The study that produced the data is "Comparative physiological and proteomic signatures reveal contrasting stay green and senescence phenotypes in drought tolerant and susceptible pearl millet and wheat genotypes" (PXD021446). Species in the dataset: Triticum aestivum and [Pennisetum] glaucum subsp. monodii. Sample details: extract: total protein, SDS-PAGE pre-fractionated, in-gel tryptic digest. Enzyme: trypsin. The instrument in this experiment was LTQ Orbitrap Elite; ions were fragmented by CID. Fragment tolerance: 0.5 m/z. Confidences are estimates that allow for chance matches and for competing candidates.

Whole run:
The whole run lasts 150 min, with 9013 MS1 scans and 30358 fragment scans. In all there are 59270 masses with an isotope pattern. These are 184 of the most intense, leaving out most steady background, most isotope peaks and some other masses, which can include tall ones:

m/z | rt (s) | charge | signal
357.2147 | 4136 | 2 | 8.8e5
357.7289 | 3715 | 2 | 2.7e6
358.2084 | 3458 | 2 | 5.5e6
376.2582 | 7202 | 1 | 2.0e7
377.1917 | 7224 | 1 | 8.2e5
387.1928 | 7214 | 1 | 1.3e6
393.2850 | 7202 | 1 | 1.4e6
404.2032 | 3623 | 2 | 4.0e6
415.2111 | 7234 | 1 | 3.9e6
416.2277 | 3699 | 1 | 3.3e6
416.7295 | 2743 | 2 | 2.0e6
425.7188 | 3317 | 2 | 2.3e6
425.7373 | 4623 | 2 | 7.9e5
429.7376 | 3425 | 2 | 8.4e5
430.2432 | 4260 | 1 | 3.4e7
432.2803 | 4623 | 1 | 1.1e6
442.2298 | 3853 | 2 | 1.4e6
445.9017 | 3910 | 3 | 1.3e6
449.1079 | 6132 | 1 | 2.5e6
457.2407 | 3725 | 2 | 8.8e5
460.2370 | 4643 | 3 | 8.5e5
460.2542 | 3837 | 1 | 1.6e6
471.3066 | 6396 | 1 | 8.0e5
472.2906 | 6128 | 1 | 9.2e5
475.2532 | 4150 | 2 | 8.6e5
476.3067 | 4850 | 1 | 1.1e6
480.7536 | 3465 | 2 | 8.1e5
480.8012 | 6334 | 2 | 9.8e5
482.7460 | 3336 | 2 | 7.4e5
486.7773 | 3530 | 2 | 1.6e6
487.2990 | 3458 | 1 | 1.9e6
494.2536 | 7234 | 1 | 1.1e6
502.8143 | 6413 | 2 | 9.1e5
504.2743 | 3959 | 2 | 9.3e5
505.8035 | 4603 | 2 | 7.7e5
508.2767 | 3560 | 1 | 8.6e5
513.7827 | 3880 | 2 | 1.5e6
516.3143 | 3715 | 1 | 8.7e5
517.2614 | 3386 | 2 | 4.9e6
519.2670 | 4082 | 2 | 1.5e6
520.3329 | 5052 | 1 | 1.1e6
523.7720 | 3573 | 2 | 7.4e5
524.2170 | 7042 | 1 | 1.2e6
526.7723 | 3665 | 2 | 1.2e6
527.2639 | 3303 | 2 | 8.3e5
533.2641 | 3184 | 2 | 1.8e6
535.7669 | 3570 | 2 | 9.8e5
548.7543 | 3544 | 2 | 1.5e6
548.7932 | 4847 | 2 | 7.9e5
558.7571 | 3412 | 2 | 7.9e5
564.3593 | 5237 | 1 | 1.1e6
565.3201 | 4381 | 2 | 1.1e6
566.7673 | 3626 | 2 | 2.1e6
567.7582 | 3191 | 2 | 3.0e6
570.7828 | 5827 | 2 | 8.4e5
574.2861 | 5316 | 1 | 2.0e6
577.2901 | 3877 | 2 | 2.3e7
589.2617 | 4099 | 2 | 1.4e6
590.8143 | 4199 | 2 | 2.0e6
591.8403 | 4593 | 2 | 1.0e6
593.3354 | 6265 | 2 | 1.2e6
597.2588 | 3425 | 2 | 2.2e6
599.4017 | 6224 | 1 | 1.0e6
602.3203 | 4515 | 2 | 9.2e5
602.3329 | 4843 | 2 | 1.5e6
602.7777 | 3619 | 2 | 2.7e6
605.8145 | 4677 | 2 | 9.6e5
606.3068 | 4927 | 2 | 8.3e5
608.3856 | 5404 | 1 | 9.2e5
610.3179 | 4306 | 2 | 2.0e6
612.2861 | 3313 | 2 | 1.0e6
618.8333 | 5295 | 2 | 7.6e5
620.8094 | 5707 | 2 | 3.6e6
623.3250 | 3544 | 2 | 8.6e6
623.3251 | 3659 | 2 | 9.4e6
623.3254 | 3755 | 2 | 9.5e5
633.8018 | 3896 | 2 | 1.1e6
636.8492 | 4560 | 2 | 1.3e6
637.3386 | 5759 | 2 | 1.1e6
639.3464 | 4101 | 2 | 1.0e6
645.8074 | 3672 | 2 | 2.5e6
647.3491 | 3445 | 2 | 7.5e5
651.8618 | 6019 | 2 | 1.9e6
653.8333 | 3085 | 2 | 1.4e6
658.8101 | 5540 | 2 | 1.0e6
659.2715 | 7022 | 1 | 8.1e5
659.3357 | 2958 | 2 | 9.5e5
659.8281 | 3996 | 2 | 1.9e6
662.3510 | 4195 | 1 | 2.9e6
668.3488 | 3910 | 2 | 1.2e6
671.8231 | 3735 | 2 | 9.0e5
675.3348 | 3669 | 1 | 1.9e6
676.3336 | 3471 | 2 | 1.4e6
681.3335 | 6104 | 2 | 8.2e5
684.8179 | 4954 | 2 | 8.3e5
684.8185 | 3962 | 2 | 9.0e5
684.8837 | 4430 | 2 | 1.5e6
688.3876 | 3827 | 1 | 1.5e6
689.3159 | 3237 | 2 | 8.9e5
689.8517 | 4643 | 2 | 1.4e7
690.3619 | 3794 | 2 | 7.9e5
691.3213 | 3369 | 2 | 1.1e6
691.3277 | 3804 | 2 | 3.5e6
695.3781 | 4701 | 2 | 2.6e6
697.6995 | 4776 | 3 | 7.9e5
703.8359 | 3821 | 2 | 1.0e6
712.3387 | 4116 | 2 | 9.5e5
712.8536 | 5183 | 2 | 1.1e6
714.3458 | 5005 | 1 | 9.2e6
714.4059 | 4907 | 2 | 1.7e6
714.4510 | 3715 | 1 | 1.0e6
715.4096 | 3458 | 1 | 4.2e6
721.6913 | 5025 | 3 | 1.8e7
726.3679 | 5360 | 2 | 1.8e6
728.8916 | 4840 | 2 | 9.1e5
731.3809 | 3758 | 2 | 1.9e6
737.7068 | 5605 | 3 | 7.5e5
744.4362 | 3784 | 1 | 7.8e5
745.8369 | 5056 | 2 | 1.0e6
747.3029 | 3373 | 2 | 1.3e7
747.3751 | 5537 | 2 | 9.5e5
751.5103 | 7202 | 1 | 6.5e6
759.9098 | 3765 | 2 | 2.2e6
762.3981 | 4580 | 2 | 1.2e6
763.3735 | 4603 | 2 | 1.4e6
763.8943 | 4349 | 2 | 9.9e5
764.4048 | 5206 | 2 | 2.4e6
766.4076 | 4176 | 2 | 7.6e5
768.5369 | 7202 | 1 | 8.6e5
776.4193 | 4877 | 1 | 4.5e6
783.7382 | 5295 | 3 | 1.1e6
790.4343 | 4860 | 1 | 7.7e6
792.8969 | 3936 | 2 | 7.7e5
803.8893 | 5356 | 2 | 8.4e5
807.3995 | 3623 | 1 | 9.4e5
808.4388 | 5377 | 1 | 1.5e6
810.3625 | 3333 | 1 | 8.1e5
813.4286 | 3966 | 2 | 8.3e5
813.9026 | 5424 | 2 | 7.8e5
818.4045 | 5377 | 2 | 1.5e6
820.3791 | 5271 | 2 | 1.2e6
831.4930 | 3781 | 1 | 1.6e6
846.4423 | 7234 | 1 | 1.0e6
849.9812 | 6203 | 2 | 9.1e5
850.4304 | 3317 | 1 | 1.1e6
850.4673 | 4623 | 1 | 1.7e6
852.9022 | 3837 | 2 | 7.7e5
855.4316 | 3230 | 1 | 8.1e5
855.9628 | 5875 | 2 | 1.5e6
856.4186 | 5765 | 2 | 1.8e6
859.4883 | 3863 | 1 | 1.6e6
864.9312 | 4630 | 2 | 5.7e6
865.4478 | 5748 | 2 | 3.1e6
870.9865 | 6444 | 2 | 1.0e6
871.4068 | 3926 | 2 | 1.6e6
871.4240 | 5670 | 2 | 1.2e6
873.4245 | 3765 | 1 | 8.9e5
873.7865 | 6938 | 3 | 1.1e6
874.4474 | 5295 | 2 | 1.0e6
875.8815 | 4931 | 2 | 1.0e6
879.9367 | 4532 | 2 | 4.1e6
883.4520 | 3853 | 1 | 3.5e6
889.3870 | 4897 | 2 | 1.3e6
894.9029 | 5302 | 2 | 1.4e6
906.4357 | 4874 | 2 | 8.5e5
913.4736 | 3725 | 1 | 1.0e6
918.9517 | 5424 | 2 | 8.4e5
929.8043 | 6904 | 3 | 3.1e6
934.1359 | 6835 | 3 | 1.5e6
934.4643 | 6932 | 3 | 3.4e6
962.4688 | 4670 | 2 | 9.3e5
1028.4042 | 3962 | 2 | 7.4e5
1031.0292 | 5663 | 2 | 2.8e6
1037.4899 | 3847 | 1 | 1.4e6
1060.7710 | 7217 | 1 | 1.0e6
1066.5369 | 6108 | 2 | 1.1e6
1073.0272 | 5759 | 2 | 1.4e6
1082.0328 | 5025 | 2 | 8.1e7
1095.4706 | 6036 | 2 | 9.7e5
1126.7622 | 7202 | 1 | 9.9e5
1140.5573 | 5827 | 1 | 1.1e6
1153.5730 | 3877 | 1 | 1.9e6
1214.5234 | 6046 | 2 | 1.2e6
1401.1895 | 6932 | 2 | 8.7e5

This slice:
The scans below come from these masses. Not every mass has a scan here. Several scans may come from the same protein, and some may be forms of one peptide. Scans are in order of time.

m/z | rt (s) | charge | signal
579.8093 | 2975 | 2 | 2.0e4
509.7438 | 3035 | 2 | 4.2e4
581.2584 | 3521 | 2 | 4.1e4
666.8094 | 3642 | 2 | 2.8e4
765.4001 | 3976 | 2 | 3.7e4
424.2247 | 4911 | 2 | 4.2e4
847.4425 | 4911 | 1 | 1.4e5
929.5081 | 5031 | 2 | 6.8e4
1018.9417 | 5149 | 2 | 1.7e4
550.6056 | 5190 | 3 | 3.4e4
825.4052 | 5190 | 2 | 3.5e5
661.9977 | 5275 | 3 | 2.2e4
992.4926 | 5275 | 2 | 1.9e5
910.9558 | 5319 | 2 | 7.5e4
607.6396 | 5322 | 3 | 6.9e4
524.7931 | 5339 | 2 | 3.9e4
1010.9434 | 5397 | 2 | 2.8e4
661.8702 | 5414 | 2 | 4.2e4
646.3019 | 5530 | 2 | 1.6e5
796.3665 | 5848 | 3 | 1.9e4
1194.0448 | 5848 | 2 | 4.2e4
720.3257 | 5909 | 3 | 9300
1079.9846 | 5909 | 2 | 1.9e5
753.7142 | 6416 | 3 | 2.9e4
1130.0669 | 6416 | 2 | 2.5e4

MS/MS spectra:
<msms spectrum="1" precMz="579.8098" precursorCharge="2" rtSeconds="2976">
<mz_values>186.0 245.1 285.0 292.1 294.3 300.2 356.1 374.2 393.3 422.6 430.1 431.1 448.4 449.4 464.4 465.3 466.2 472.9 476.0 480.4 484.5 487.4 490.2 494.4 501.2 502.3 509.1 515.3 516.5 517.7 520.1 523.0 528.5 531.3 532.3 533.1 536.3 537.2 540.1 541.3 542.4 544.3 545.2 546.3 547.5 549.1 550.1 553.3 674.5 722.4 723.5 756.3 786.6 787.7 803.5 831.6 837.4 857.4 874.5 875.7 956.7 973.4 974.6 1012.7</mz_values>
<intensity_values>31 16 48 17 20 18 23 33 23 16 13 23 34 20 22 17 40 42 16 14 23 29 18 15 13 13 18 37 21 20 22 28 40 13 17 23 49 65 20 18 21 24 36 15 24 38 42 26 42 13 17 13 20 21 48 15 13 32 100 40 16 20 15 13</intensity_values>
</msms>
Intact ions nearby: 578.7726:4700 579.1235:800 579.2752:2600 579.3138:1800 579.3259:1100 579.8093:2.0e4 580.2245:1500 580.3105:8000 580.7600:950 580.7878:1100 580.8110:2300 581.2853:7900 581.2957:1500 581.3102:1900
Plausible peptides:
  GQVAEEK(+43.01)GGIK (prob. 85%)
Protein: monodehydroascorbate reductase (NADH) (LOC123090542, A0A3B6ILN0, Triticum aestivum)
Peak labels: {"374.2": "y4", "545.2": "y5", "674.5": "y6", "803.5": "y7", "874.5": "y8", "973.4": "y9", "487.4": "y9++", "186.0": "b2", "285.0": "b3", "356.1": "b4", "300.2": "y3-NH3", "546.3": "y5 iso1", "875.7": "y8 iso1", "974.6": "y9 iso1"}

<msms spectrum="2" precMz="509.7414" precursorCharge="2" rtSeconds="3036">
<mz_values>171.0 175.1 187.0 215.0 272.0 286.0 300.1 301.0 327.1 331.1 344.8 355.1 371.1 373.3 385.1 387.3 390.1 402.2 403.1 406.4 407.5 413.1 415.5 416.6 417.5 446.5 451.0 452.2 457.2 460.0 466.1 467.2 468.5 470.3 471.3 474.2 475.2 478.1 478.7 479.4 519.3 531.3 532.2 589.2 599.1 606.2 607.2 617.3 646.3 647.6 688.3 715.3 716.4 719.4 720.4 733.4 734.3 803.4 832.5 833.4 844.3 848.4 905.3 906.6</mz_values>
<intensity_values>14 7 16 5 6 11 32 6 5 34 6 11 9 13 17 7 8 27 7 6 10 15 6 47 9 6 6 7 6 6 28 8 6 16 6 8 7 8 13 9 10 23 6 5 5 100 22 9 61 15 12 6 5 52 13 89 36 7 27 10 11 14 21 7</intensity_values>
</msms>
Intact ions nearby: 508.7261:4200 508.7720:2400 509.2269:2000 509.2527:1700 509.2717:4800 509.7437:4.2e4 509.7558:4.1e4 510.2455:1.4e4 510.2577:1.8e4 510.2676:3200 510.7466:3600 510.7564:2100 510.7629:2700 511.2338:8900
Plausible peptides:
  ADVSDEAGVR (prob. 99%)
Protein: Uncharacterized protein (LOC123068392, W5D5N0, Triticum aestivum)
Peak labels: {"175.1": "y1", "331.1": "y3", "402.2": "y4", "531.3": "y5", "646.3": "y6", "733.4": "y7", "832.5": "y8", "416.6": "y8++", "474.2": "y9++", "187.0": "b2", "286.0": "b3", "373.3": "b4", "617.3": "b6", "688.3": "b7", "844.3": "b9", "385.1": "y4-NH3", "715.3": "y7-H2O", "355.1": "b4-H2O", "470.3": "b5-H2O", "589.2": "a6", "403.1": "y4 iso1", "471.3": "b5-H2O iso1", "532.2": "y5 iso1", "734.3": "y7 iso1", "833.4": "y8 iso1"}

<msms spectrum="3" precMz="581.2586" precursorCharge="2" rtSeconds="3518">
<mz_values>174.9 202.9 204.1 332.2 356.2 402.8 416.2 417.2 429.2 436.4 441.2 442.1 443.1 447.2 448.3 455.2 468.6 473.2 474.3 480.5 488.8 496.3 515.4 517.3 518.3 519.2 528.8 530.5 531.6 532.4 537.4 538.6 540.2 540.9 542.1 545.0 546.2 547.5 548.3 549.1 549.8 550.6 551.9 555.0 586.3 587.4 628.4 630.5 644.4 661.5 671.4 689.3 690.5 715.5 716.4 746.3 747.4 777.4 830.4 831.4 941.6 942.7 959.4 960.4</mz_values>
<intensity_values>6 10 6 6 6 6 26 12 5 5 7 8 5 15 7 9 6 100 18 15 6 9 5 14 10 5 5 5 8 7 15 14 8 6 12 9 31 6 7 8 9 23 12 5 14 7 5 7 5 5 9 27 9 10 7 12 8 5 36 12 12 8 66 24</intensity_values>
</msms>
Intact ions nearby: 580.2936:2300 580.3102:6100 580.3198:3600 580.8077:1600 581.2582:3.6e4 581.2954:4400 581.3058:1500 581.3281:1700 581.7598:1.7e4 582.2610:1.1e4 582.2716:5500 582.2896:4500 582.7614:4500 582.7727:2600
Plausible peptides:
  AMEDEIGPDGK (prob. 99%)
Protein: Pre-mRNA-processing factor 19 (LOC123044996, A0A3B5XY36, Triticum aestivum)
Peak labels: {"204.1": "y2", "416.2": "y4", "473.2": "y5", "586.3": "y6", "715.5": "y7", "830.4": "y8", "959.4": "y9", "480.5": "y9++", "546.2": "y10++", "332.2": "b3", "447.2": "b4", "689.3": "b6", "746.3": "b7", "455.2": "y5-H2O", "429.2": "b4-H2O", "474.3": "y5 iso1", "690.5": "b6 iso1", "831.4": "y8 iso1", "960.4": "y9 iso1"}

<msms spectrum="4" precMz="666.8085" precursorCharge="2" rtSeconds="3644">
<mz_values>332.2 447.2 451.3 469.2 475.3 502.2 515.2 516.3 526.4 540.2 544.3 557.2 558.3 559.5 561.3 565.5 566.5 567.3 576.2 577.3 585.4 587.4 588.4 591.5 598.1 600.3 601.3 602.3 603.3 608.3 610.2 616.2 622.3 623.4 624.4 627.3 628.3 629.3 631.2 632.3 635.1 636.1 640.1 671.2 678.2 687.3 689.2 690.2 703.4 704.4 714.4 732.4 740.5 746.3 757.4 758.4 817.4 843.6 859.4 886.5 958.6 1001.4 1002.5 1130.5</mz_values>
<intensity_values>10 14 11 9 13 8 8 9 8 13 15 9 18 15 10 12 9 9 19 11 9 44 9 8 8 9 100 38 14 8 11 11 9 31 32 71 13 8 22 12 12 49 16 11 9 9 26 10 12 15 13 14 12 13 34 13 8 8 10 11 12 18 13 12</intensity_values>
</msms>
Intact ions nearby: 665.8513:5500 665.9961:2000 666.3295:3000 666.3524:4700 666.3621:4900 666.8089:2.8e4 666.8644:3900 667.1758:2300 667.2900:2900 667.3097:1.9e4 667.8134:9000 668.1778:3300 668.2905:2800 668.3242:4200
Against scan 3, the neutral mass is about 171.10 Da heavier. Recurring here: scan 3's b3, b4, b6 and b7. Moved by the same mass: that scan's y4 to 587.4 (y5 here), y6 to 757.4 (y7 here), y7 to 886.5 (y8 here), y8 to 1001.4 (y9 here), y9 to 1130.5 (y10 here).
Plausible peptides:
  AMEDEIGPDGK(+43.01)K (prob. 80%)
  AMEDEIGPDGKK(+43.01) (prob. 5%)
Protein: Pre-mRNA-processing factor 19 (LOC123044996, A0A3B5XY36, Triticum aestivum)
Peak labels under the best match: {"587.4": "y5", "757.4": "y7", "886.5": "y8", "1001.4": "y9", "1130.5": "y10", "332.2": "b3", "447.2": "b4", "576.2": "b5", "689.2": "b6", "746.3": "b7", "627.3": "y6-NH3", "558.3": "b5-H2O", "671.2": "b6-H2O", "588.4": "y5 iso1", "628.3": "y6-NH3 iso1", "690.2": "b6 iso1", "758.4": "y7 iso1", "1002.5": "y9 iso1"}

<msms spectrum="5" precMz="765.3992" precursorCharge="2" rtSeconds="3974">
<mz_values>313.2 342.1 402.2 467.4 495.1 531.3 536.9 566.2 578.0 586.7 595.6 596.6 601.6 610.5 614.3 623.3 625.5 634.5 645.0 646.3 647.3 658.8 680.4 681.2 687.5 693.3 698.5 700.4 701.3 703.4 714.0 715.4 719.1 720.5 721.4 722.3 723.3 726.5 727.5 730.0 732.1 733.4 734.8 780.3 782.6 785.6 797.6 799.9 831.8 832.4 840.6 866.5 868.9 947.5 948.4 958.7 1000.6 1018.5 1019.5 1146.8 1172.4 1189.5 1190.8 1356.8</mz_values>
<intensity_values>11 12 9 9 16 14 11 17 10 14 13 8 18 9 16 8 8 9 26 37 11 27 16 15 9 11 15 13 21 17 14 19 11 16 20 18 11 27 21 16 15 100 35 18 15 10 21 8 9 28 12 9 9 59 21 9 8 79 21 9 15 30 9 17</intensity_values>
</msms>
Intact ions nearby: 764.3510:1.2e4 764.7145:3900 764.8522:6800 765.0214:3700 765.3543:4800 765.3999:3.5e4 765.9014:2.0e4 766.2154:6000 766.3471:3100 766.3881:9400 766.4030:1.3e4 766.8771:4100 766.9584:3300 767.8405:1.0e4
Against scan 2, the neutral mass is about 511.32 Da heavier. Shared peaks include scan 2's y4, y5, y6, y7 and y8. Moved by the same mass, divided by the ion's charge: scan 2's b2 to 698.5 (b7 here), b3 to 797.6 (b8 here), y9++ to 730.0 (y14++ here).
Plausible peptides:
  AVAVK(+43.01)ADVSDEAGVR (prob. 90%)
Protein: Uncharacterized protein (LOC123068392, W5D5N0, Triticum aestivum)
Peak labels: {"402.2": "y4", "531.3": "y5", "646.3": "y6", "733.4": "y7", "832.4": "y8", "947.5": "y9", "1018.5": "y10", "1189.5": "y11", "595.6": "y11++", "645.0": "y12++", "730.0": "y14++", "698.5": "b7", "797.6": "b8", "715.4": "y7-H2O", "866.5": "b9-H2O", "313.2": "a4 or y3-H2O", "680.4": "b7-H2O or y13++", "647.3": "y6 iso1", "948.4": "y9 iso1", "1019.5": "y10 iso1"}

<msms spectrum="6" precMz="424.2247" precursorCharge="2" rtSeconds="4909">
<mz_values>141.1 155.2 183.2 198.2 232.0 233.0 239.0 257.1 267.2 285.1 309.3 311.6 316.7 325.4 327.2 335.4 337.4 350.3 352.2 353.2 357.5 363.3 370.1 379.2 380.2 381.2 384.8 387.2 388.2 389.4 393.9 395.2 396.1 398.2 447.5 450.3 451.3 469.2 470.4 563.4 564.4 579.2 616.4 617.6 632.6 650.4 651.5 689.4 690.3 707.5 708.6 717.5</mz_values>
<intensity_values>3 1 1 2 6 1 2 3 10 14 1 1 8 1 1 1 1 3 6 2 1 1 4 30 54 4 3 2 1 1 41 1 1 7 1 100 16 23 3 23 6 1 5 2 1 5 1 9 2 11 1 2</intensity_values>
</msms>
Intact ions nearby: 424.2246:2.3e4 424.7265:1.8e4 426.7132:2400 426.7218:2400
Plausible peptides:
  (+43.01)-PGSIAFGR (prob. 85%)
Protein: Tonoplast intrinsic protein (LOC543268, A0A3B6TLQ6, Triticum aestivum)
Peak labels: {"379.2": "y3", "450.3": "y4", "563.4": "y5", "650.4": "y6", "707.5": "y7", "141.1": "b1", "285.1": "b3", "398.2": "b4", "469.2": "b5", "616.4": "b6", "316.7": "y6-H2O++", "689.4": "y7-H2O", "267.2": "b3-H2O", "380.2": "b4-H2O", "257.1": "a3", "381.2": "b4-H2O iso1", "564.4": "y5 iso1", "651.5": "y6 iso1", "690.3": "y7-H2O iso1", "708.6": "y7 iso1"}

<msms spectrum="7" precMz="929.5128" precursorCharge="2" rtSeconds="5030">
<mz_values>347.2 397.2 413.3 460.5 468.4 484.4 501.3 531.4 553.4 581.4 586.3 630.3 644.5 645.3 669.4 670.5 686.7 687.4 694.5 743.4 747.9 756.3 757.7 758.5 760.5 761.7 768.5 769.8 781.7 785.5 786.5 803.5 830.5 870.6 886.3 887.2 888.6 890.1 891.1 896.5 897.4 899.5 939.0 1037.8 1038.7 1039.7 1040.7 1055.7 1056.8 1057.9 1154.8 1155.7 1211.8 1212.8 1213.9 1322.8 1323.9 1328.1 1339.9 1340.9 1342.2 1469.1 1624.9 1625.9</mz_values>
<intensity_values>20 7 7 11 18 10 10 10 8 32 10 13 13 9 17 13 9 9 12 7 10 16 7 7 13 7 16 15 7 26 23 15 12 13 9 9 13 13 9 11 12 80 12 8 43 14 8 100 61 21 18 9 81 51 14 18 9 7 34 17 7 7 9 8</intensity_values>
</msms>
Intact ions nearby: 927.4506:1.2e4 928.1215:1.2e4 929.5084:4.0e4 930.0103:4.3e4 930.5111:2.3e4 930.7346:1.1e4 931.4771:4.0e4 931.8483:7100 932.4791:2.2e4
Plausible peptides:
  EFAK(+43.01)QGVQPGELAIISK (prob. 55%)
  (+43.01)-EFAKQGVQPGELAIISK (prob. 30%)
Protein: monodehydroascorbate reductase (NADH) (LOC123090542, A0A3B6ILN0, Triticum aestivum)
Peak labels under the best match: {"347.2": "y3", "460.5": "y4", "531.4": "y5", "644.5": "y6", "830.5": "y8", "1055.7": "y10", "1154.8": "y11", "1211.8": "y12", "1339.9": "y13", "803.5": "b7", "1624.9": "b15", "1037.8": "y10-H2O", "1038.7": "y10-NH3", "1322.8": "y13-NH3", "501.3": "b4-H2O", "630.3": "b5-NH3", "687.4": "b6-NH3", "785.5": "b7-H2O", "1039.7": "y10-NH3 iso1", "1056.8": "y10 iso1", "1155.7": "y11 iso1", "1212.8": "y12 iso1", "1323.9": "y13-NH3 iso1", "1340.9": "y13 iso1", "1625.9": "b15 iso1"}

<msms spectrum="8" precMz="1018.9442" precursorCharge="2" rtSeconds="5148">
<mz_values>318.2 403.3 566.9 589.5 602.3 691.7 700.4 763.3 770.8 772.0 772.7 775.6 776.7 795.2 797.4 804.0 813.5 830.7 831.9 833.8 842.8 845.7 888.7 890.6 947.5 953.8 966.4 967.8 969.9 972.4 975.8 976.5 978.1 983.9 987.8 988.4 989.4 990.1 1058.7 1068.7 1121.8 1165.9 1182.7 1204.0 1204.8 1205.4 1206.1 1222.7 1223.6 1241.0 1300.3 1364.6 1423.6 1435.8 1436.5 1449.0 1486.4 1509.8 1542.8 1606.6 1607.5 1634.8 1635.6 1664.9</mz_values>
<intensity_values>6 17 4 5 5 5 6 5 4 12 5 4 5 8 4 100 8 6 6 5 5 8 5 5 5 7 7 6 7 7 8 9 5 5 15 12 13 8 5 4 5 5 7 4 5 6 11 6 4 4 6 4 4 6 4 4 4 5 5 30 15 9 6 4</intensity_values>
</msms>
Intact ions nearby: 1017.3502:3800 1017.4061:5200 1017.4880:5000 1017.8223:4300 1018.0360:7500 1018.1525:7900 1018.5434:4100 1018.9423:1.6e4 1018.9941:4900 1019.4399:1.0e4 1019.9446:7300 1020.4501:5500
Plausible peptides:
  IFGLPGDDQM(+15.99)DDDAKPSAE (prob. 99%)
Protein: Pre-mRNA-processing factor 19 (LOC123044996, A0A3B5XY36, Triticum aestivum)
Peak labels: {"403.3": "y4", "602.3": "y6", "947.5": "y9", "1222.7": "y11", "1509.8": "y14", "1606.6": "y15", "804.0": "y15++", "318.2": "b3", "1634.8": "b15", "797.4": "b8-H2O", "1223.6": "y11 iso1", "1607.5": "y15 iso1", "1635.6": "b15 iso1"}

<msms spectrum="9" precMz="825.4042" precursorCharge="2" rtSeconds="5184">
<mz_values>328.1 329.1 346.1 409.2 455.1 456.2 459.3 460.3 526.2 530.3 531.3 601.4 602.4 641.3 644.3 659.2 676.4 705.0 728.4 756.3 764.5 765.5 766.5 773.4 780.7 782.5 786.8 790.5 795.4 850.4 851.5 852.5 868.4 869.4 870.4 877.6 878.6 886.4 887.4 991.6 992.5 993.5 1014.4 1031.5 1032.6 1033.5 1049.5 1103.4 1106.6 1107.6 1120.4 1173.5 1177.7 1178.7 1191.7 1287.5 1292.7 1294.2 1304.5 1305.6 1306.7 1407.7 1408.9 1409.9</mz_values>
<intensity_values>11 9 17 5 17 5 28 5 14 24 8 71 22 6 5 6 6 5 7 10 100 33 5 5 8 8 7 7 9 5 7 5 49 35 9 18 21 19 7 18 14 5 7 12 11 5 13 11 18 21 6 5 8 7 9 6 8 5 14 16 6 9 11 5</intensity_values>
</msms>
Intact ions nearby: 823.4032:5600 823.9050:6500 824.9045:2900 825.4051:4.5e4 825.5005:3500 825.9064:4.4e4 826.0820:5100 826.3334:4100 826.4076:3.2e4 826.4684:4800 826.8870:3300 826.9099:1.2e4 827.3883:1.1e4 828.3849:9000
Plausible peptides:
  EIDDADNLYAAIQAK (prob. 99%)
Protein: monodehydroascorbate reductase (NADH) (LOC123090542, A0A3B6ILN0, Triticum aestivum)
Peak labels: {"346.1": "y3", "459.3": "y4", "530.3": "y5", "601.4": "y6", "764.5": "y7", "877.6": "y8", "991.6": "y9", "1106.6": "y10", "1177.7": "y11", "1292.7": "y12", "1407.7": "y13", "659.2": "b6", "773.4": "b7", "886.4": "b8", "1049.5": "b9", "1120.4": "b10", "1304.5": "b12", "455.1": "b4-H2O", "526.2": "b5-H2O", "641.3": "b6-H2O", "756.3": "b7-NH3", "868.4": "b8-H2O", "1031.5": "b9-H2O", "1103.4": "b10-NH3", "1173.5": "b11-H2O", "1287.5": "b12-NH3", "460.3": "y4 iso1", "531.3": "y5 iso1", "602.4": "y6 iso1", "765.5": "y7 iso1", "869.4": "b8-H2O iso1", "887.4": "b8 iso1", "992.5": "y9 iso1", "1178.7": "y11 iso1"}

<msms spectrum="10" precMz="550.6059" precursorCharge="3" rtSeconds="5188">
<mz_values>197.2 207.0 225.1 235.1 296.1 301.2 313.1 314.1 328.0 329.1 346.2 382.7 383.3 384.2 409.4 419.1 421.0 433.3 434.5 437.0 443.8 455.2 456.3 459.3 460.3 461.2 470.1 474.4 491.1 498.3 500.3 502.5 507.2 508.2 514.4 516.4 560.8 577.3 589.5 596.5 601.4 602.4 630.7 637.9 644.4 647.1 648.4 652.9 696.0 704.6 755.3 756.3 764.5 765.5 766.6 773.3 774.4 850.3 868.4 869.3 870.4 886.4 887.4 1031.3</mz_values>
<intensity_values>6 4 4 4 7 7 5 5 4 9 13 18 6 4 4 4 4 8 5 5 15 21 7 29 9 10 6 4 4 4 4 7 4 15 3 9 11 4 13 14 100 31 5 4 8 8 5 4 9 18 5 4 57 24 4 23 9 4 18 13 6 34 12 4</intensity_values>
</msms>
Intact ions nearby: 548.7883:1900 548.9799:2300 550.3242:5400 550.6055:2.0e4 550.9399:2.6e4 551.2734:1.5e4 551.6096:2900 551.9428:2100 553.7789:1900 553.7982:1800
The same neutral mass as scan 9, in a different charge state and at about the same time. Recurring here: that scan's b7, b8, y3, y4, y6 and y7.
Plausible peptides:
  EIDDADNLYAAIQAK (prob. 90%)
Protein: monodehydroascorbate reductase (NADH) (LOC123090542, A0A3B6ILN0, Triticum aestivum)
Peak labels: {"346.2": "y3", "459.3": "y4", "601.4": "y6", "301.2": "y6++", "764.5": "y7", "382.7": "y7++", "589.5": "y11++", "647.1": "y12++", "704.6": "y13++", "773.3": "b7", "886.4": "b8", "443.8": "b8++", "560.8": "b10++", "596.5": "b11++", "652.9": "b12++", "225.1": "b2-H2O", "455.2": "b4-H2O", "755.3": "b7-H2O", "868.4": "b8-H2O", "516.4": "b9-H2O++", "456.3": "b4-H2O iso1", "460.3": "y4 iso1", "602.4": "y6 iso1", "765.5": "y7 iso1", "774.4": "b7 iso1", "887.4": "b8 iso1"}

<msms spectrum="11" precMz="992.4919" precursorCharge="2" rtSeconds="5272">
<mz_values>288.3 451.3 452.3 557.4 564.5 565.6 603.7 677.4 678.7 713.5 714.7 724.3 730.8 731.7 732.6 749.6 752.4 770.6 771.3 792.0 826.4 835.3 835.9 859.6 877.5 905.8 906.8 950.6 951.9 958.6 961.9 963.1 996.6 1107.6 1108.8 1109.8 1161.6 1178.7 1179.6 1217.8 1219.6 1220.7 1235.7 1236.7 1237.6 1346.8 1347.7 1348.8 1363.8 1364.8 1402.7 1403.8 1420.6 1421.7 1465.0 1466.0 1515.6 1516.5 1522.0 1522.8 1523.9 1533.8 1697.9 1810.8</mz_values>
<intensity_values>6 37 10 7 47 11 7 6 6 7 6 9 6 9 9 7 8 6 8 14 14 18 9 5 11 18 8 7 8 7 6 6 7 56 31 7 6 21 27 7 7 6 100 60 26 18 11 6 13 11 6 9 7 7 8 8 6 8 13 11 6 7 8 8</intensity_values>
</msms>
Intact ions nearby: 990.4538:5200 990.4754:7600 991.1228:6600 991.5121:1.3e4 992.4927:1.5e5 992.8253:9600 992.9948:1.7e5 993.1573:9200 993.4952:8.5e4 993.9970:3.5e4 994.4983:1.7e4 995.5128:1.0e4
Plausible peptides:
  LSDFGTQGADSNNILYLR (prob. 99%)
Protein: monodehydroascorbate reductase (NADH) (LOC123090542, A0A3B6ILN0, Triticum aestivum)
Peak labels: {"451.3": "y3", "564.5": "y4", "677.4": "y5", "905.8": "y7", "1107.6": "y9", "1178.7": "y10", "1235.7": "y11", "1363.8": "y12", "1465.0": "y13", "1522.0": "y14", "835.3": "y15++", "749.6": "b7", "877.5": "b9", "1420.6": "b14", "1533.8": "b15", "1161.6": "y10-NH3", "1217.8": "y11-H2O", "1346.8": "y12-NH3", "752.4": "y14-H2O++", "1402.7": "b14-H2O", "1403.8": "b14-NH3", "452.3": "y3 iso1", "565.6": "y4 iso1", "906.8": "y7 iso1", "1236.7": "y11 iso1", "1347.7": "y12-NH3 iso1", "1364.8": "y12 iso1", "1421.7": "b14 iso1", "1466.0": "y13 iso1"}

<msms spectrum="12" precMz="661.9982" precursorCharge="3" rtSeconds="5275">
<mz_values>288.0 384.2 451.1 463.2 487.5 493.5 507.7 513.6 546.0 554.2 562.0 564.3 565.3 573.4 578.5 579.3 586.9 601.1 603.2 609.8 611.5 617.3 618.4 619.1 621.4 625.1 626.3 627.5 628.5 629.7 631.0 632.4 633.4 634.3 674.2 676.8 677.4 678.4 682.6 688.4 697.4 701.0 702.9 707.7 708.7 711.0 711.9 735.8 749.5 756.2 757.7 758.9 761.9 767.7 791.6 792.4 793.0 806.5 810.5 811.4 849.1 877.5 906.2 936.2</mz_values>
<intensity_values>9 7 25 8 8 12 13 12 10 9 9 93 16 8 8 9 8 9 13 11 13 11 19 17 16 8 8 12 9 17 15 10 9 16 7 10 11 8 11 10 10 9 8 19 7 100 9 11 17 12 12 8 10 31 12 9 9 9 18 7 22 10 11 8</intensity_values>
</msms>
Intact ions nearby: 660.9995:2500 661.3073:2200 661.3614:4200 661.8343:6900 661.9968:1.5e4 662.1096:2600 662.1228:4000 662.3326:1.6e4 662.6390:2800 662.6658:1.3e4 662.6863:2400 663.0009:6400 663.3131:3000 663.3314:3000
Same neutral mass as scan 11, in a different charge state and at about the same time. Shared peaks include scan 11's b7, b9, y4 and y5.
Plausible peptides:
  LSDFGTQGADSNNILYLR (prob. 99%)
Protein: monodehydroascorbate reductase (NADH) (LOC123090542, A0A3B6ILN0, Triticum aestivum)
Peak labels: {"564.3": "y4", "677.4": "y5", "791.6": "y6", "618.4": "y11++", "682.6": "y12++", "936.2": "y17++", "463.2": "b4", "621.4": "b6", "749.5": "b7", "806.5": "b8", "877.5": "b9", "711.0": "b14++", "767.7": "b15++", "849.1": "b16++", "565.3": "y4 iso1"}

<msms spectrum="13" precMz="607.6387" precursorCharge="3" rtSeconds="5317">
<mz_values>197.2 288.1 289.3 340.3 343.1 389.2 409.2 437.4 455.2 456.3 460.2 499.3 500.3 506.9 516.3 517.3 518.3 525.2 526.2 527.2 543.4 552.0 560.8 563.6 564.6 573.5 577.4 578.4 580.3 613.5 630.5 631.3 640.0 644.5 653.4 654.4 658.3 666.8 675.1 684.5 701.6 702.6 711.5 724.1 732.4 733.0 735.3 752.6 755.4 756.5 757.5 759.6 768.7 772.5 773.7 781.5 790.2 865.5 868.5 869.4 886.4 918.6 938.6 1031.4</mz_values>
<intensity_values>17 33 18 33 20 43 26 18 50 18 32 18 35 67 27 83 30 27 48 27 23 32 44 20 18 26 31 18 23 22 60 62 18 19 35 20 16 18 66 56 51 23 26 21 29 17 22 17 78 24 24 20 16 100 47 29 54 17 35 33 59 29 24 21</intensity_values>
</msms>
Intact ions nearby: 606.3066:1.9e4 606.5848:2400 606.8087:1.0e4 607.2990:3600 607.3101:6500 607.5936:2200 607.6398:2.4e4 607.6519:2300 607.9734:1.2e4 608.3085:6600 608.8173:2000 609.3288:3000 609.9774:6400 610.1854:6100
Relative to scan 10, this peptide measures about 171.10 Da heavier. Recurring here: that scan's b8 and b10++. Moved by the same mass, divided by the ion's charge: scan 10's y3 to 517.3 (y4 here), y4 to 630.5 (y5 here), y6 to 772.5 (y7 here), y11++ to 675.1 (y12++ here), y12++ to 732.4 (y13++ here).
Plausible peptides:
  EIDDADNLYAAIQAK(+43.01)K (prob. 90%)
Protein: monodehydroascorbate reductase (NADH) (LOC123090542, A0A3B6ILN0, Triticum aestivum)
Peak labels: {"389.2": "y3", "517.3": "y4", "630.5": "y5", "701.6": "y6", "772.5": "y7", "675.1": "y12++", "732.4": "y13++", "790.2": "y14++", "886.4": "b8", "560.8": "b10++", "752.6": "b14++", "499.3": "y4-H2O", "613.5": "y5-NH3", "455.2": "b4-H2O", "552.0": "b10-H2O++", "525.2": "b9++ or y9++", "456.3": "b4-H2O iso1", "518.3": "y4 iso1", "702.6": "y6 iso1", "773.7": "y7 iso1"}

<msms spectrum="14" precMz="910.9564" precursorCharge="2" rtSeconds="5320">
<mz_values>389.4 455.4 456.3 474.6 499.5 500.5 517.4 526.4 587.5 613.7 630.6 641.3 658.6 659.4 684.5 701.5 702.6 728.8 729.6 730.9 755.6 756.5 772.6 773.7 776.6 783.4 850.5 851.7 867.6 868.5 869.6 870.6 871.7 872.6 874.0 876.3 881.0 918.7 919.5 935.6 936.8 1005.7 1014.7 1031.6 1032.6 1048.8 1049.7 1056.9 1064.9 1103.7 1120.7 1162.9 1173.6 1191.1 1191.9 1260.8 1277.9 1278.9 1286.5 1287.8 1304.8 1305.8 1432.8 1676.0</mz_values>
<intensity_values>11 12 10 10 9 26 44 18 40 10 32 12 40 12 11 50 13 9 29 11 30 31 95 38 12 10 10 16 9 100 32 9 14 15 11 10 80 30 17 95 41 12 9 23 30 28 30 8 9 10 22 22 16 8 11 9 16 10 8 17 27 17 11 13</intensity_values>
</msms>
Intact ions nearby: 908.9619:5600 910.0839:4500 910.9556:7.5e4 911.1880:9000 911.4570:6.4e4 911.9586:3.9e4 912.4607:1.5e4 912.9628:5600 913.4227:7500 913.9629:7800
The same neutral mass as scan 13, in a different charge state and at about the same time. Recurring here: scan 13's y3, y4, y5, y6 and y7.
Plausible peptides:
  EIDDADNLYAAIQAK(+43.01)K (prob. 90%)
Protein: monodehydroascorbate reductase (NADH) (LOC123090542, A0A3B6ILN0, Triticum aestivum)
Peak labels: {"389.4": "y3", "517.4": "y4", "630.6": "y5", "701.5": "y6", "772.6": "y7", "935.6": "y8", "1048.8": "y9", "1162.9": "y10", "1277.9": "y11", "659.4": "b6", "1049.7": "b9", "1120.7": "b10", "1304.8": "b12", "1432.8": "b13", "499.5": "y4-H2O", "500.5": "y4-NH3", "684.5": "y6-NH3", "755.6": "y7-NH3", "918.7": "y8-NH3", "1260.8": "y11-NH3", "455.4": "b4-H2O", "526.4": "b5-H2O", "641.3": "b6-H2O", "756.5": "b7-NH3", "868.5": "b8-H2O", "1031.6": "b9-H2O", "1032.6": "b9-NH3", "1287.8": "b12-NH3", "702.6": "y6 iso1", "773.7": "y7 iso1", "869.6": "b8-H2O iso1", "919.5": "y8-NH3 iso1", "936.8": "y8 iso1", "1278.9": "y11 iso1", "1305.8": "b12 iso1"}

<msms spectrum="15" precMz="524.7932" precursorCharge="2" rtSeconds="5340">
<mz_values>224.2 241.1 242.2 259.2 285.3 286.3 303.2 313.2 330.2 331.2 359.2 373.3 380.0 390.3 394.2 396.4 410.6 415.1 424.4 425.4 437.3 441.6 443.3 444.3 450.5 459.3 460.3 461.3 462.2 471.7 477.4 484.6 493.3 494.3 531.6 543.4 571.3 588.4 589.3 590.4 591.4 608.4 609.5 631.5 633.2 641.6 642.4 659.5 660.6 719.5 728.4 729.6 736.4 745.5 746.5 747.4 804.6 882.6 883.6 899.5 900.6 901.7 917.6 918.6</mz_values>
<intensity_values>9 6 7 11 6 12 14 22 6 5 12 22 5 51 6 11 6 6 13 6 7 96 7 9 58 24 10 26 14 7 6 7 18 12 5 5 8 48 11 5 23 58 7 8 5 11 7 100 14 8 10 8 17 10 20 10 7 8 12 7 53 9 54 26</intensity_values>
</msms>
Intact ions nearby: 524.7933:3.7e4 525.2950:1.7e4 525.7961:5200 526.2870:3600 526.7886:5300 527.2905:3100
Plausible peptides:
  AAGLQFASK(+43.01)I (prob. 90%)
Protein: monodehydroascorbate reductase (NADH) (LOC123090542, A0A3B6ILN0, Triticum aestivum)
Peak labels: {"303.2": "y2", "390.3": "y3", "461.3": "y4", "608.4": "y5", "736.4": "y6", "313.2": "b4", "588.4": "b6", "659.5": "b7", "746.5": "b8", "917.6": "b9", "286.3": "y2-NH3", "373.3": "y3-NH3", "443.3": "y4-H2O", "444.3": "y4-NH3", "591.4": "y5-NH3", "719.5": "y6-NH3", "424.4": "b5-NH3", "571.3": "b6-NH3", "728.4": "b8-H2O", "899.5": "b9-H2O", "631.5": "a7", "589.3": "b6 iso1", "609.5": "y5 iso1", "660.6": "b7 iso1", "747.4": "b8 iso1", "918.6": "b9 iso1"}

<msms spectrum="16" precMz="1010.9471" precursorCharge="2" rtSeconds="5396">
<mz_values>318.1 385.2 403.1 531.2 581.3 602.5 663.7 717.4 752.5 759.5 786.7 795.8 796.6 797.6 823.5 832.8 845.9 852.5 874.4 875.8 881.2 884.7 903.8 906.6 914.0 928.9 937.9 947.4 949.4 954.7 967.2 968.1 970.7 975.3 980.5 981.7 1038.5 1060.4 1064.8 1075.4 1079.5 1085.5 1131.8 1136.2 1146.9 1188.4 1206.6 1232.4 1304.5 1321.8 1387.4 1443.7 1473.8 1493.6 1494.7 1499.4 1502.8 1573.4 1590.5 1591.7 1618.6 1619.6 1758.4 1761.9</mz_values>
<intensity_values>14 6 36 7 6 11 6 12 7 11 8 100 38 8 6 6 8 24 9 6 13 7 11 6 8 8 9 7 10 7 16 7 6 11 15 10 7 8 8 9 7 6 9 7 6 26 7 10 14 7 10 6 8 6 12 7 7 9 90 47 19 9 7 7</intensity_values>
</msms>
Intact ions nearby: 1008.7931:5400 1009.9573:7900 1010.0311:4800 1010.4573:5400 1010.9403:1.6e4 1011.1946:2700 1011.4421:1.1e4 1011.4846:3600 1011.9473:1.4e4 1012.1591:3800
Relative to scan 8, the neutral mass is about 15.99 Da lighter. Shared peaks include scan 8's b3, y4, y6 and y9. Shifted by that mass, divided by the ion's charge: that scan's b15 to 1618.6, y11 to 1206.6, y14 to 1493.6, y15 to 1590.5, y15++ to 795.8.
Plausible peptides:
  IFGLPGDDQMDDDAKPSAE (prob. 99%)
Protein: Pre-mRNA-processing factor 19 (LOC123044996, A0A3B5XY36, Triticum aestivum)
Peak labels: {"403.1": "y4", "531.2": "y5", "602.5": "y6", "717.4": "y7", "947.4": "y9", "1206.6": "y11", "1493.6": "y14", "1590.5": "y15", "795.8": "y15++", "852.5": "y16++", "881.2": "y17++", "954.7": "y18++", "318.1": "b3", "1304.5": "b12", "1618.6": "b15", "385.2": "y4-H2O", "1060.4": "y10-H2O", "1188.4": "y11-H2O", "1591.7": "y15 iso1", "1619.6": "b15 iso1"}

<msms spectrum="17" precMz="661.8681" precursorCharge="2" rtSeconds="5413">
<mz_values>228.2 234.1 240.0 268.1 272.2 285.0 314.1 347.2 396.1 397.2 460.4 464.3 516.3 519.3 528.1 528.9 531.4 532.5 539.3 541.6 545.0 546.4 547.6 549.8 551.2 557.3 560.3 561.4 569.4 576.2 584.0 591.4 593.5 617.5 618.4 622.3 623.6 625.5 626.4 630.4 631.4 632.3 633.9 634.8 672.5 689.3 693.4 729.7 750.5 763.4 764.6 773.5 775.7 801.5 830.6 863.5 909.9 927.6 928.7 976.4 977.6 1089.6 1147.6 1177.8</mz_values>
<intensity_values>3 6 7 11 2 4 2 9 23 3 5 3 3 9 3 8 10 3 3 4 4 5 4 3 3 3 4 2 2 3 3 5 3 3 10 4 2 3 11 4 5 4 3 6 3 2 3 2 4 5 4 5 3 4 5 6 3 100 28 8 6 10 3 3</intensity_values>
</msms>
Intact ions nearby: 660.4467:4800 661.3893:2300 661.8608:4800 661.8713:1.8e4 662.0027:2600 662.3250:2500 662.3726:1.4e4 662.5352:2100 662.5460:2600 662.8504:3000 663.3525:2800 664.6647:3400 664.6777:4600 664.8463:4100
Plausible peptides:
  (-17.03)-QGVQPGELAIISK (prob. 99%)
Protein: monodehydroascorbate reductase (NADH) (LOC123090542, A0A3B6ILN0, Triticum aestivum)
Peak labels: {"234.1": "y2", "347.2": "y3", "460.4": "y4", "531.4": "y5", "773.5": "y7", "830.6": "y8", "927.6": "y9", "464.3": "y9++", "268.1": "b3", "396.1": "b4", "863.5": "b9", "976.4": "b10", "1089.6": "b11", "626.4": "y6-H2O", "519.3": "y10-H2O++", "397.2": "b4 iso1", "532.5": "y5 iso1", "928.7": "y9 iso1", "977.6": "b10 iso1"}

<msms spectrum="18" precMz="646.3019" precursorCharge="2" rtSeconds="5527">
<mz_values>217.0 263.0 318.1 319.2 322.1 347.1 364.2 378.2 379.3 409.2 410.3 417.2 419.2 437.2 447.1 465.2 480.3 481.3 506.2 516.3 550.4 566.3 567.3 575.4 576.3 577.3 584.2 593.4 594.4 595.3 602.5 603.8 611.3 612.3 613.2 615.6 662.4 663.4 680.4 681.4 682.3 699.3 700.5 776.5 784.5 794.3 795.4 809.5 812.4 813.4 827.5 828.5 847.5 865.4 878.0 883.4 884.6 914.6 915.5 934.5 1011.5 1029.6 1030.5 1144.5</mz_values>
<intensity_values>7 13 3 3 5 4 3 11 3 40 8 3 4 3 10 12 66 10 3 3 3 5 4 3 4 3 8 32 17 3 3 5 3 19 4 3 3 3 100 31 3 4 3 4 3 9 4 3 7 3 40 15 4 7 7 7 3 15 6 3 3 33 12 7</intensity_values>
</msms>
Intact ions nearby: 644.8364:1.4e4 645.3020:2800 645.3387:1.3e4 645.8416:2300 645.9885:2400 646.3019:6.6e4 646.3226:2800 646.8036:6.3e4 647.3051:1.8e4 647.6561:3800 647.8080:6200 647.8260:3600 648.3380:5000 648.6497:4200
Plausible peptides:
  FDDSFSLASFR (prob. 99%)
Protein: Tonoplast intrinsic protein (LOC543268, A0A3B6TLQ6, Triticum aestivum)
Peak labels: {"322.1": "y2", "409.2": "y3", "480.3": "y4", "593.4": "y5", "680.4": "y6", "827.5": "y7", "914.6": "y8", "1029.6": "y9", "1144.5": "y10", "263.0": "b2", "378.2": "b3", "465.2": "b4", "612.3": "b5", "699.3": "b6", "812.4": "b7", "883.4": "b8", "575.4": "y5-H2O", "576.3": "y5-NH3", "662.4": "y6-H2O", "663.4": "y6-NH3", "809.5": "y7-H2O", "1011.5": "y9-H2O", "447.1": "b4-H2O", "794.3": "b7-H2O", "865.4": "b8-H2O", "437.2": "a4", "584.2": "a5", "379.3": "b3 iso1", "410.3": "y3 iso1", "481.3": "y4 iso1", "613.2": "b5 iso1", "681.4": "y6 iso1", "795.4": "b7-H2O iso1", "813.4": "b7 iso1", "828.5": "y7 iso1", "915.5": "y8 iso1", "1030.5": "y9 iso1"}

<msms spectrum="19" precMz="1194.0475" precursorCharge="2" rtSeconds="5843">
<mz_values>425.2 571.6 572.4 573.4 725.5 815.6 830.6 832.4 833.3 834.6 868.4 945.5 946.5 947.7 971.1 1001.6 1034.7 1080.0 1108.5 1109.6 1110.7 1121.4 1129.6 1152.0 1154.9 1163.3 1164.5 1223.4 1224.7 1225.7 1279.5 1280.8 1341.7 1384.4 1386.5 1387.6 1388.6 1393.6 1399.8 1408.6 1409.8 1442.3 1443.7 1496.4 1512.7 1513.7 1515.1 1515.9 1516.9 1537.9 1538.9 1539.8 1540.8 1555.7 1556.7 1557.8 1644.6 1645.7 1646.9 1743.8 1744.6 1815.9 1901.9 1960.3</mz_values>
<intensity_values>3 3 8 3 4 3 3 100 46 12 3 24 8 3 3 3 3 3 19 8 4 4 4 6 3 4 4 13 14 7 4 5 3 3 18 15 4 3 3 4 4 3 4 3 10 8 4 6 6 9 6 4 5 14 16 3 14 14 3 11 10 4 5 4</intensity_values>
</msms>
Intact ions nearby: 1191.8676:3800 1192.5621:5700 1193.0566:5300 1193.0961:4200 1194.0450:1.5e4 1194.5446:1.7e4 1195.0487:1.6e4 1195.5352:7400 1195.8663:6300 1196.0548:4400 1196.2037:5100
Plausible peptides:
  GK(+43.01)EAGSAVEEYDYLPYFYSR (prob. 75%)
  (+43.01)-GKEAGSAVEEYDYLPYFYSR (prob. 15%)
Protein: monodehydroascorbate reductase (NADH) (LOC123090542, A0A3B6ILN0, Triticum aestivum)
Peak labels under the best match: {"425.2": "y3", "572.4": "y4", "832.4": "y6", "945.5": "y7", "1108.5": "y8", "1223.4": "y9", "1386.5": "y10", "1644.6": "y12", "1743.8": "y13", "1901.9": "y15", "1080.0": "y18++", "1001.6": "b10", "1164.5": "b11", "1279.5": "b12", "1555.7": "b14", "1815.9": "b16", "725.5": "b8-H2O", "1537.9": "b14-H2O", "833.3": "y6 iso1", "946.5": "y7 iso1", "1109.6": "y8 iso1", "1387.6": "y10 iso1", "1538.9": "b14-H2O iso1", "1556.7": "b14 iso1", "1645.7": "y12 iso1", "1744.6": "y13 iso1"}

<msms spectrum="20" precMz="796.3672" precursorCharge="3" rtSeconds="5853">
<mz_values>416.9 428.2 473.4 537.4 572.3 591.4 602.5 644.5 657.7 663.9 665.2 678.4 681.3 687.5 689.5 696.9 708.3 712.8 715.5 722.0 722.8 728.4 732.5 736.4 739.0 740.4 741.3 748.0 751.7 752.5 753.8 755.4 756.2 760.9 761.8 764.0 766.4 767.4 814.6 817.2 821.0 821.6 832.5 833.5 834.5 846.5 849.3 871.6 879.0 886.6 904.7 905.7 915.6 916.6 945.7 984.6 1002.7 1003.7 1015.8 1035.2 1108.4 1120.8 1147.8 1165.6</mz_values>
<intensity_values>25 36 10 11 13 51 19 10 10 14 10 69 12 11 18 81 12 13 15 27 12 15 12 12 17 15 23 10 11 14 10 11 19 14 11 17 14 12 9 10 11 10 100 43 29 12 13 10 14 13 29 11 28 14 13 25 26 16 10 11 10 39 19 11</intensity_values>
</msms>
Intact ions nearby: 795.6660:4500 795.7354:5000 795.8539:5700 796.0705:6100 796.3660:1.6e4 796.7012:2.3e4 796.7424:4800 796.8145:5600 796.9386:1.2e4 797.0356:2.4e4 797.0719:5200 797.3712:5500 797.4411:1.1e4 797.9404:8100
Plausible peptides: not identified

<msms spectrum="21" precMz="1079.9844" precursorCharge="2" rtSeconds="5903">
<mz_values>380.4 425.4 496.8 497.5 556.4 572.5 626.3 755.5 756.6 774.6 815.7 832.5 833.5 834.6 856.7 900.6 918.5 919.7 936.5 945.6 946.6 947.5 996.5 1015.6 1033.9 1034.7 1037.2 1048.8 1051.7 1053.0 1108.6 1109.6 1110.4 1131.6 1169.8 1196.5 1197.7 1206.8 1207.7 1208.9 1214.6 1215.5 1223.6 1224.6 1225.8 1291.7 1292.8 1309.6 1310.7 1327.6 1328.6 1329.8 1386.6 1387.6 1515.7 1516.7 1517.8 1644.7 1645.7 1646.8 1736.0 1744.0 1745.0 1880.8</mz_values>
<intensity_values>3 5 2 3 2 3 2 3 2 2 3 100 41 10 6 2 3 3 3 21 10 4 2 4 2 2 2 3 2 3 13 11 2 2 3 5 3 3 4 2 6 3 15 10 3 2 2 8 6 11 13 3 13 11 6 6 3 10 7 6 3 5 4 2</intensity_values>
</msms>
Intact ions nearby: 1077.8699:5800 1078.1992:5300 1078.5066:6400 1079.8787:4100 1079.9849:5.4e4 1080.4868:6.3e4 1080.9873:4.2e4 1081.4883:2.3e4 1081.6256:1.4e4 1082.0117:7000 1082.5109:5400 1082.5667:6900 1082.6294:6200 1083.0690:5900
Plausible peptides:
  EAGSAVEEYDYLPYFYSR (prob. 99%)
Protein: monodehydroascorbate reductase (NADH) (LOC123090542, A0A3B6ILN0, Triticum aestivum)
Peak labels: {"425.4": "y3", "572.5": "y4", "832.5": "y6", "945.6": "y7", "1108.6": "y8", "1223.6": "y9", "1386.6": "y10", "1515.7": "y11", "1644.7": "y12", "1744.0": "y13", "1015.6": "y17++", "936.5": "b9", "1051.7": "b10", "1214.6": "b11", "1327.6": "b12", "626.3": "b7-H2O", "918.5": "b9-H2O", "1196.5": "b11-H2O", "1309.6": "b12-H2O", "833.5": "y6 iso1", "946.6": "y7 iso1", "1109.6": "y8 iso1", "1215.5": "b11 iso1", "1224.6": "y9 iso1", "1310.7": "b12-H2O iso1", "1387.6": "y10 iso1", "1516.7": "y11 iso1", "1645.7": "y12 iso1", "1745.0": "y13 iso1"}

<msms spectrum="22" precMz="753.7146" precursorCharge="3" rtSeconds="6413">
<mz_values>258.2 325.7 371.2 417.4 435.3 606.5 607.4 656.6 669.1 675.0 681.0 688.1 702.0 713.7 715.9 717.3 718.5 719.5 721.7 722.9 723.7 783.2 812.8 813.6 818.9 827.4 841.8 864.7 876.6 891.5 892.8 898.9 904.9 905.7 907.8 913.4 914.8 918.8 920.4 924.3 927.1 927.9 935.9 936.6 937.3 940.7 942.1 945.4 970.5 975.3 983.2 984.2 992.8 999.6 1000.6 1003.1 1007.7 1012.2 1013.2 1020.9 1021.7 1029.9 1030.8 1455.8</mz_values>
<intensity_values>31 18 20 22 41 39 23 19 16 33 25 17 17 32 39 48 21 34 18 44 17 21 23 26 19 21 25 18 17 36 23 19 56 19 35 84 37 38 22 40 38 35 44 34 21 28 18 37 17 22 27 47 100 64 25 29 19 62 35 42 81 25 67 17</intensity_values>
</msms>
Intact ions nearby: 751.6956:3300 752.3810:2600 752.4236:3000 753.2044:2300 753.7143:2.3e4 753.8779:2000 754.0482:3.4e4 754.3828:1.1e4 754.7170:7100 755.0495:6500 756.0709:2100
Plausible peptides:
  SLGLGDLDFSAVHEVLK(+43.01)GTGGSG (prob. 25%)
Protein: Uncharacterized protein (LOC123136555, A0A3B6PL34, Triticum aestivum), if the peptide is right
Peak labels: {"435.3": "y6", "606.5": "y7", "719.5": "y8", "945.4": "y19++", "258.2": "b3", "371.2": "b4", "656.6": "b7", "721.7": "b14++", "827.4": "b16++", "913.4": "b17++", "1020.9": "b20++", "681.0": "b20+++", "417.4": "y6-H2O", "983.2": "b19-H2O++"}

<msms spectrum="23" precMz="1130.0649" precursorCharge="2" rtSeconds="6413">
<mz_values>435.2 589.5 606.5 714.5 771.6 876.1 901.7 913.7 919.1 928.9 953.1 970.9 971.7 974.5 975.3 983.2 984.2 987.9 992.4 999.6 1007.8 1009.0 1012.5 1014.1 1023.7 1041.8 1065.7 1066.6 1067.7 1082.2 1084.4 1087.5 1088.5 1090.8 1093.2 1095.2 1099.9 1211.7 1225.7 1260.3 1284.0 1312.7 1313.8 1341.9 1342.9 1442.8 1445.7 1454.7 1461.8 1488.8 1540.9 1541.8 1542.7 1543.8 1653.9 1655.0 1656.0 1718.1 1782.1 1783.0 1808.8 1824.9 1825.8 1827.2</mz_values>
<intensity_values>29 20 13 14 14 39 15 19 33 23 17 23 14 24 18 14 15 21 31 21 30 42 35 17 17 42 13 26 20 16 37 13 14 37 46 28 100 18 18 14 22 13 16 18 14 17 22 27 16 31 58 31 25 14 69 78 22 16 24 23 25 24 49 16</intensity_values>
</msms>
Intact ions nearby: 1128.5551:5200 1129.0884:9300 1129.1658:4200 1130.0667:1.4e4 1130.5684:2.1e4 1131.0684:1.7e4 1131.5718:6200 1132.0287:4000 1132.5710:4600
Plausible peptides:
  SLGLGDLDFSAVHEVLK(+43.01)GTGGSG (prob. 40%)
Protein: Uncharacterized protein (LOC123136555, A0A3B6PL34, Triticum aestivum), if the peptide is right
Peak labels: {"435.2": "y6", "606.5": "y7", "1084.4": "y11", "1488.8": "y15", "1312.7": "b13", "1540.9": "b15", "1653.9": "b16", "1824.9": "b17", "1066.6": "y11-H2O", "1067.7": "y11-H2O iso1", "1541.8": "b15 iso1", "1655.0": "b16 iso1"}

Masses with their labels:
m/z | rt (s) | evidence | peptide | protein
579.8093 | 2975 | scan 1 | GQVAEEK(+43.01)GGIK | monodehydroascorbate reductase (NADH) (A0A3B6ILN0)
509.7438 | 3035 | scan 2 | ADVSDEAGVR | Uncharacterized protein (W5D5N0)
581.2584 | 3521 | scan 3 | AMEDEIGPDGK | Pre-mRNA-processing factor 19 (A0A3B5XY36)
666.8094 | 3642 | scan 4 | AMEDEIGPDGK(+43.01)K (site uncertain) | Pre-mRNA-processing factor 19 (A0A3B5XY36)
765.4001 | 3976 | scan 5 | AVAVK(+43.01)ADVSDEAGVR | Uncharacterized protein (W5D5N0)
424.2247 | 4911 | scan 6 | (+43.01)-PGSIAFGR | Tonoplast intrinsic protein (A0A3B6TLQ6)
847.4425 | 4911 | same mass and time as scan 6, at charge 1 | (+43.01)-PGSIAFGR | Tonoplast intrinsic protein (A0A3B6TLQ6)
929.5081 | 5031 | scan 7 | EFAK(+43.01)QGVQPGELAIISK (site uncertain) | monodehydroascorbate reductase (NADH) (A0A3B6ILN0)
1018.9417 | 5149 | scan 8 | IFGLPGDDQM(+15.99)DDDAKPSAE | Pre-mRNA-processing factor 19 (A0A3B5XY36)
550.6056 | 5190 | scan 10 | EIDDADNLYAAIQAK | monodehydroascorbate reductase (NADH) (A0A3B6ILN0)
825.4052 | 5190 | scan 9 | EIDDADNLYAAIQAK | monodehydroascorbate reductase (NADH) (A0A3B6ILN0)
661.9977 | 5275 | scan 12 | LSDFGTQGADSNNILYLR | monodehydroascorbate reductase (NADH) (A0A3B6ILN0)
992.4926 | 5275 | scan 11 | LSDFGTQGADSNNILYLR | monodehydroascorbate reductase (NADH) (A0A3B6ILN0)
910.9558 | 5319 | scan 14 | EIDDADNLYAAIQAK(+43.01)K | monodehydroascorbate reductase (NADH) (A0A3B6ILN0)
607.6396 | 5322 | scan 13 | EIDDADNLYAAIQAK(+43.01)K | monodehydroascorbate reductase (NADH) (A0A3B6ILN0)
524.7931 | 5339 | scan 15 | AAGLQFASK(+43.01)I | monodehydroascorbate reductase (NADH) (A0A3B6ILN0)
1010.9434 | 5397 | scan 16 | IFGLPGDDQMDDDAKPSAE | Pre-mRNA-processing factor 19 (A0A3B5XY36)
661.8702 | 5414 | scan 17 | (-17.03)-QGVQPGELAIISK | monodehydroascorbate reductase (NADH) (A0A3B6ILN0)
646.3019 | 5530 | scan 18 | FDDSFSLASFR | Tonoplast intrinsic protein (A0A3B6TLQ6)
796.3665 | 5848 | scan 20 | unknown | -
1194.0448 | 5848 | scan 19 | GK(+43.01)EAGSAVEEYDYLPYFYSR (site uncertain) | monodehydroascorbate reductase (NADH) (A0A3B6ILN0)
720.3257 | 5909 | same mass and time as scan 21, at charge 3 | EAGSAVEEYDYLPYFYSR | monodehydroascorbate reductase (NADH) (A0A3B6ILN0)
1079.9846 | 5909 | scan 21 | EAGSAVEEYDYLPYFYSR | monodehydroascorbate reductase (NADH) (A0A3B6ILN0)
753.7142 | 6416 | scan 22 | SLGLGDLDFSAVHEVLK(+43.01)GTGGSG (only a guess) | Uncharacterized protein (A0A3B6PL34), if the peptide is right
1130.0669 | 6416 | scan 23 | SLGLGDLDFSAVHEVLK(+43.01)GTGGSG (only a guess) | Uncharacterized protein (A0A3B6PL34), if the peptide is right

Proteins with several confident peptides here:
- Scans 1, 7, 9, 10, 11, 12, 13, 14, 15, 17, 19 and 21: 9 peptides of monodehydroascorbate reductase (NADH) (LOC123090542, A0A3B6ILN0, Triticum aestivum). These scans cover residues 24-40, 130-163, 271-281, 332-351 and 426-435 of its 435 residues.
- Scans 2 and 5: 2 peptides of Uncharacterized protein (LOC123068392, W5D5N0, Triticum aestivum). These scans cover residues 68-82 of its 261 residues.
- Scans 3, 4, 8 and 16: 3 peptides of Pre-mRNA-processing factor 19 (LOC123044996, A0A3B5XY36, Triticum aestivum). These scans cover residues 160-171 and 514-532 of its 532 residues.
- Scans 6 and 18: 2 peptides of Tonoplast intrinsic protein (LOC543268, A0A3B6TLQ6, Triticum aestivum). These scans cover residues 2-20 of its 279 residues.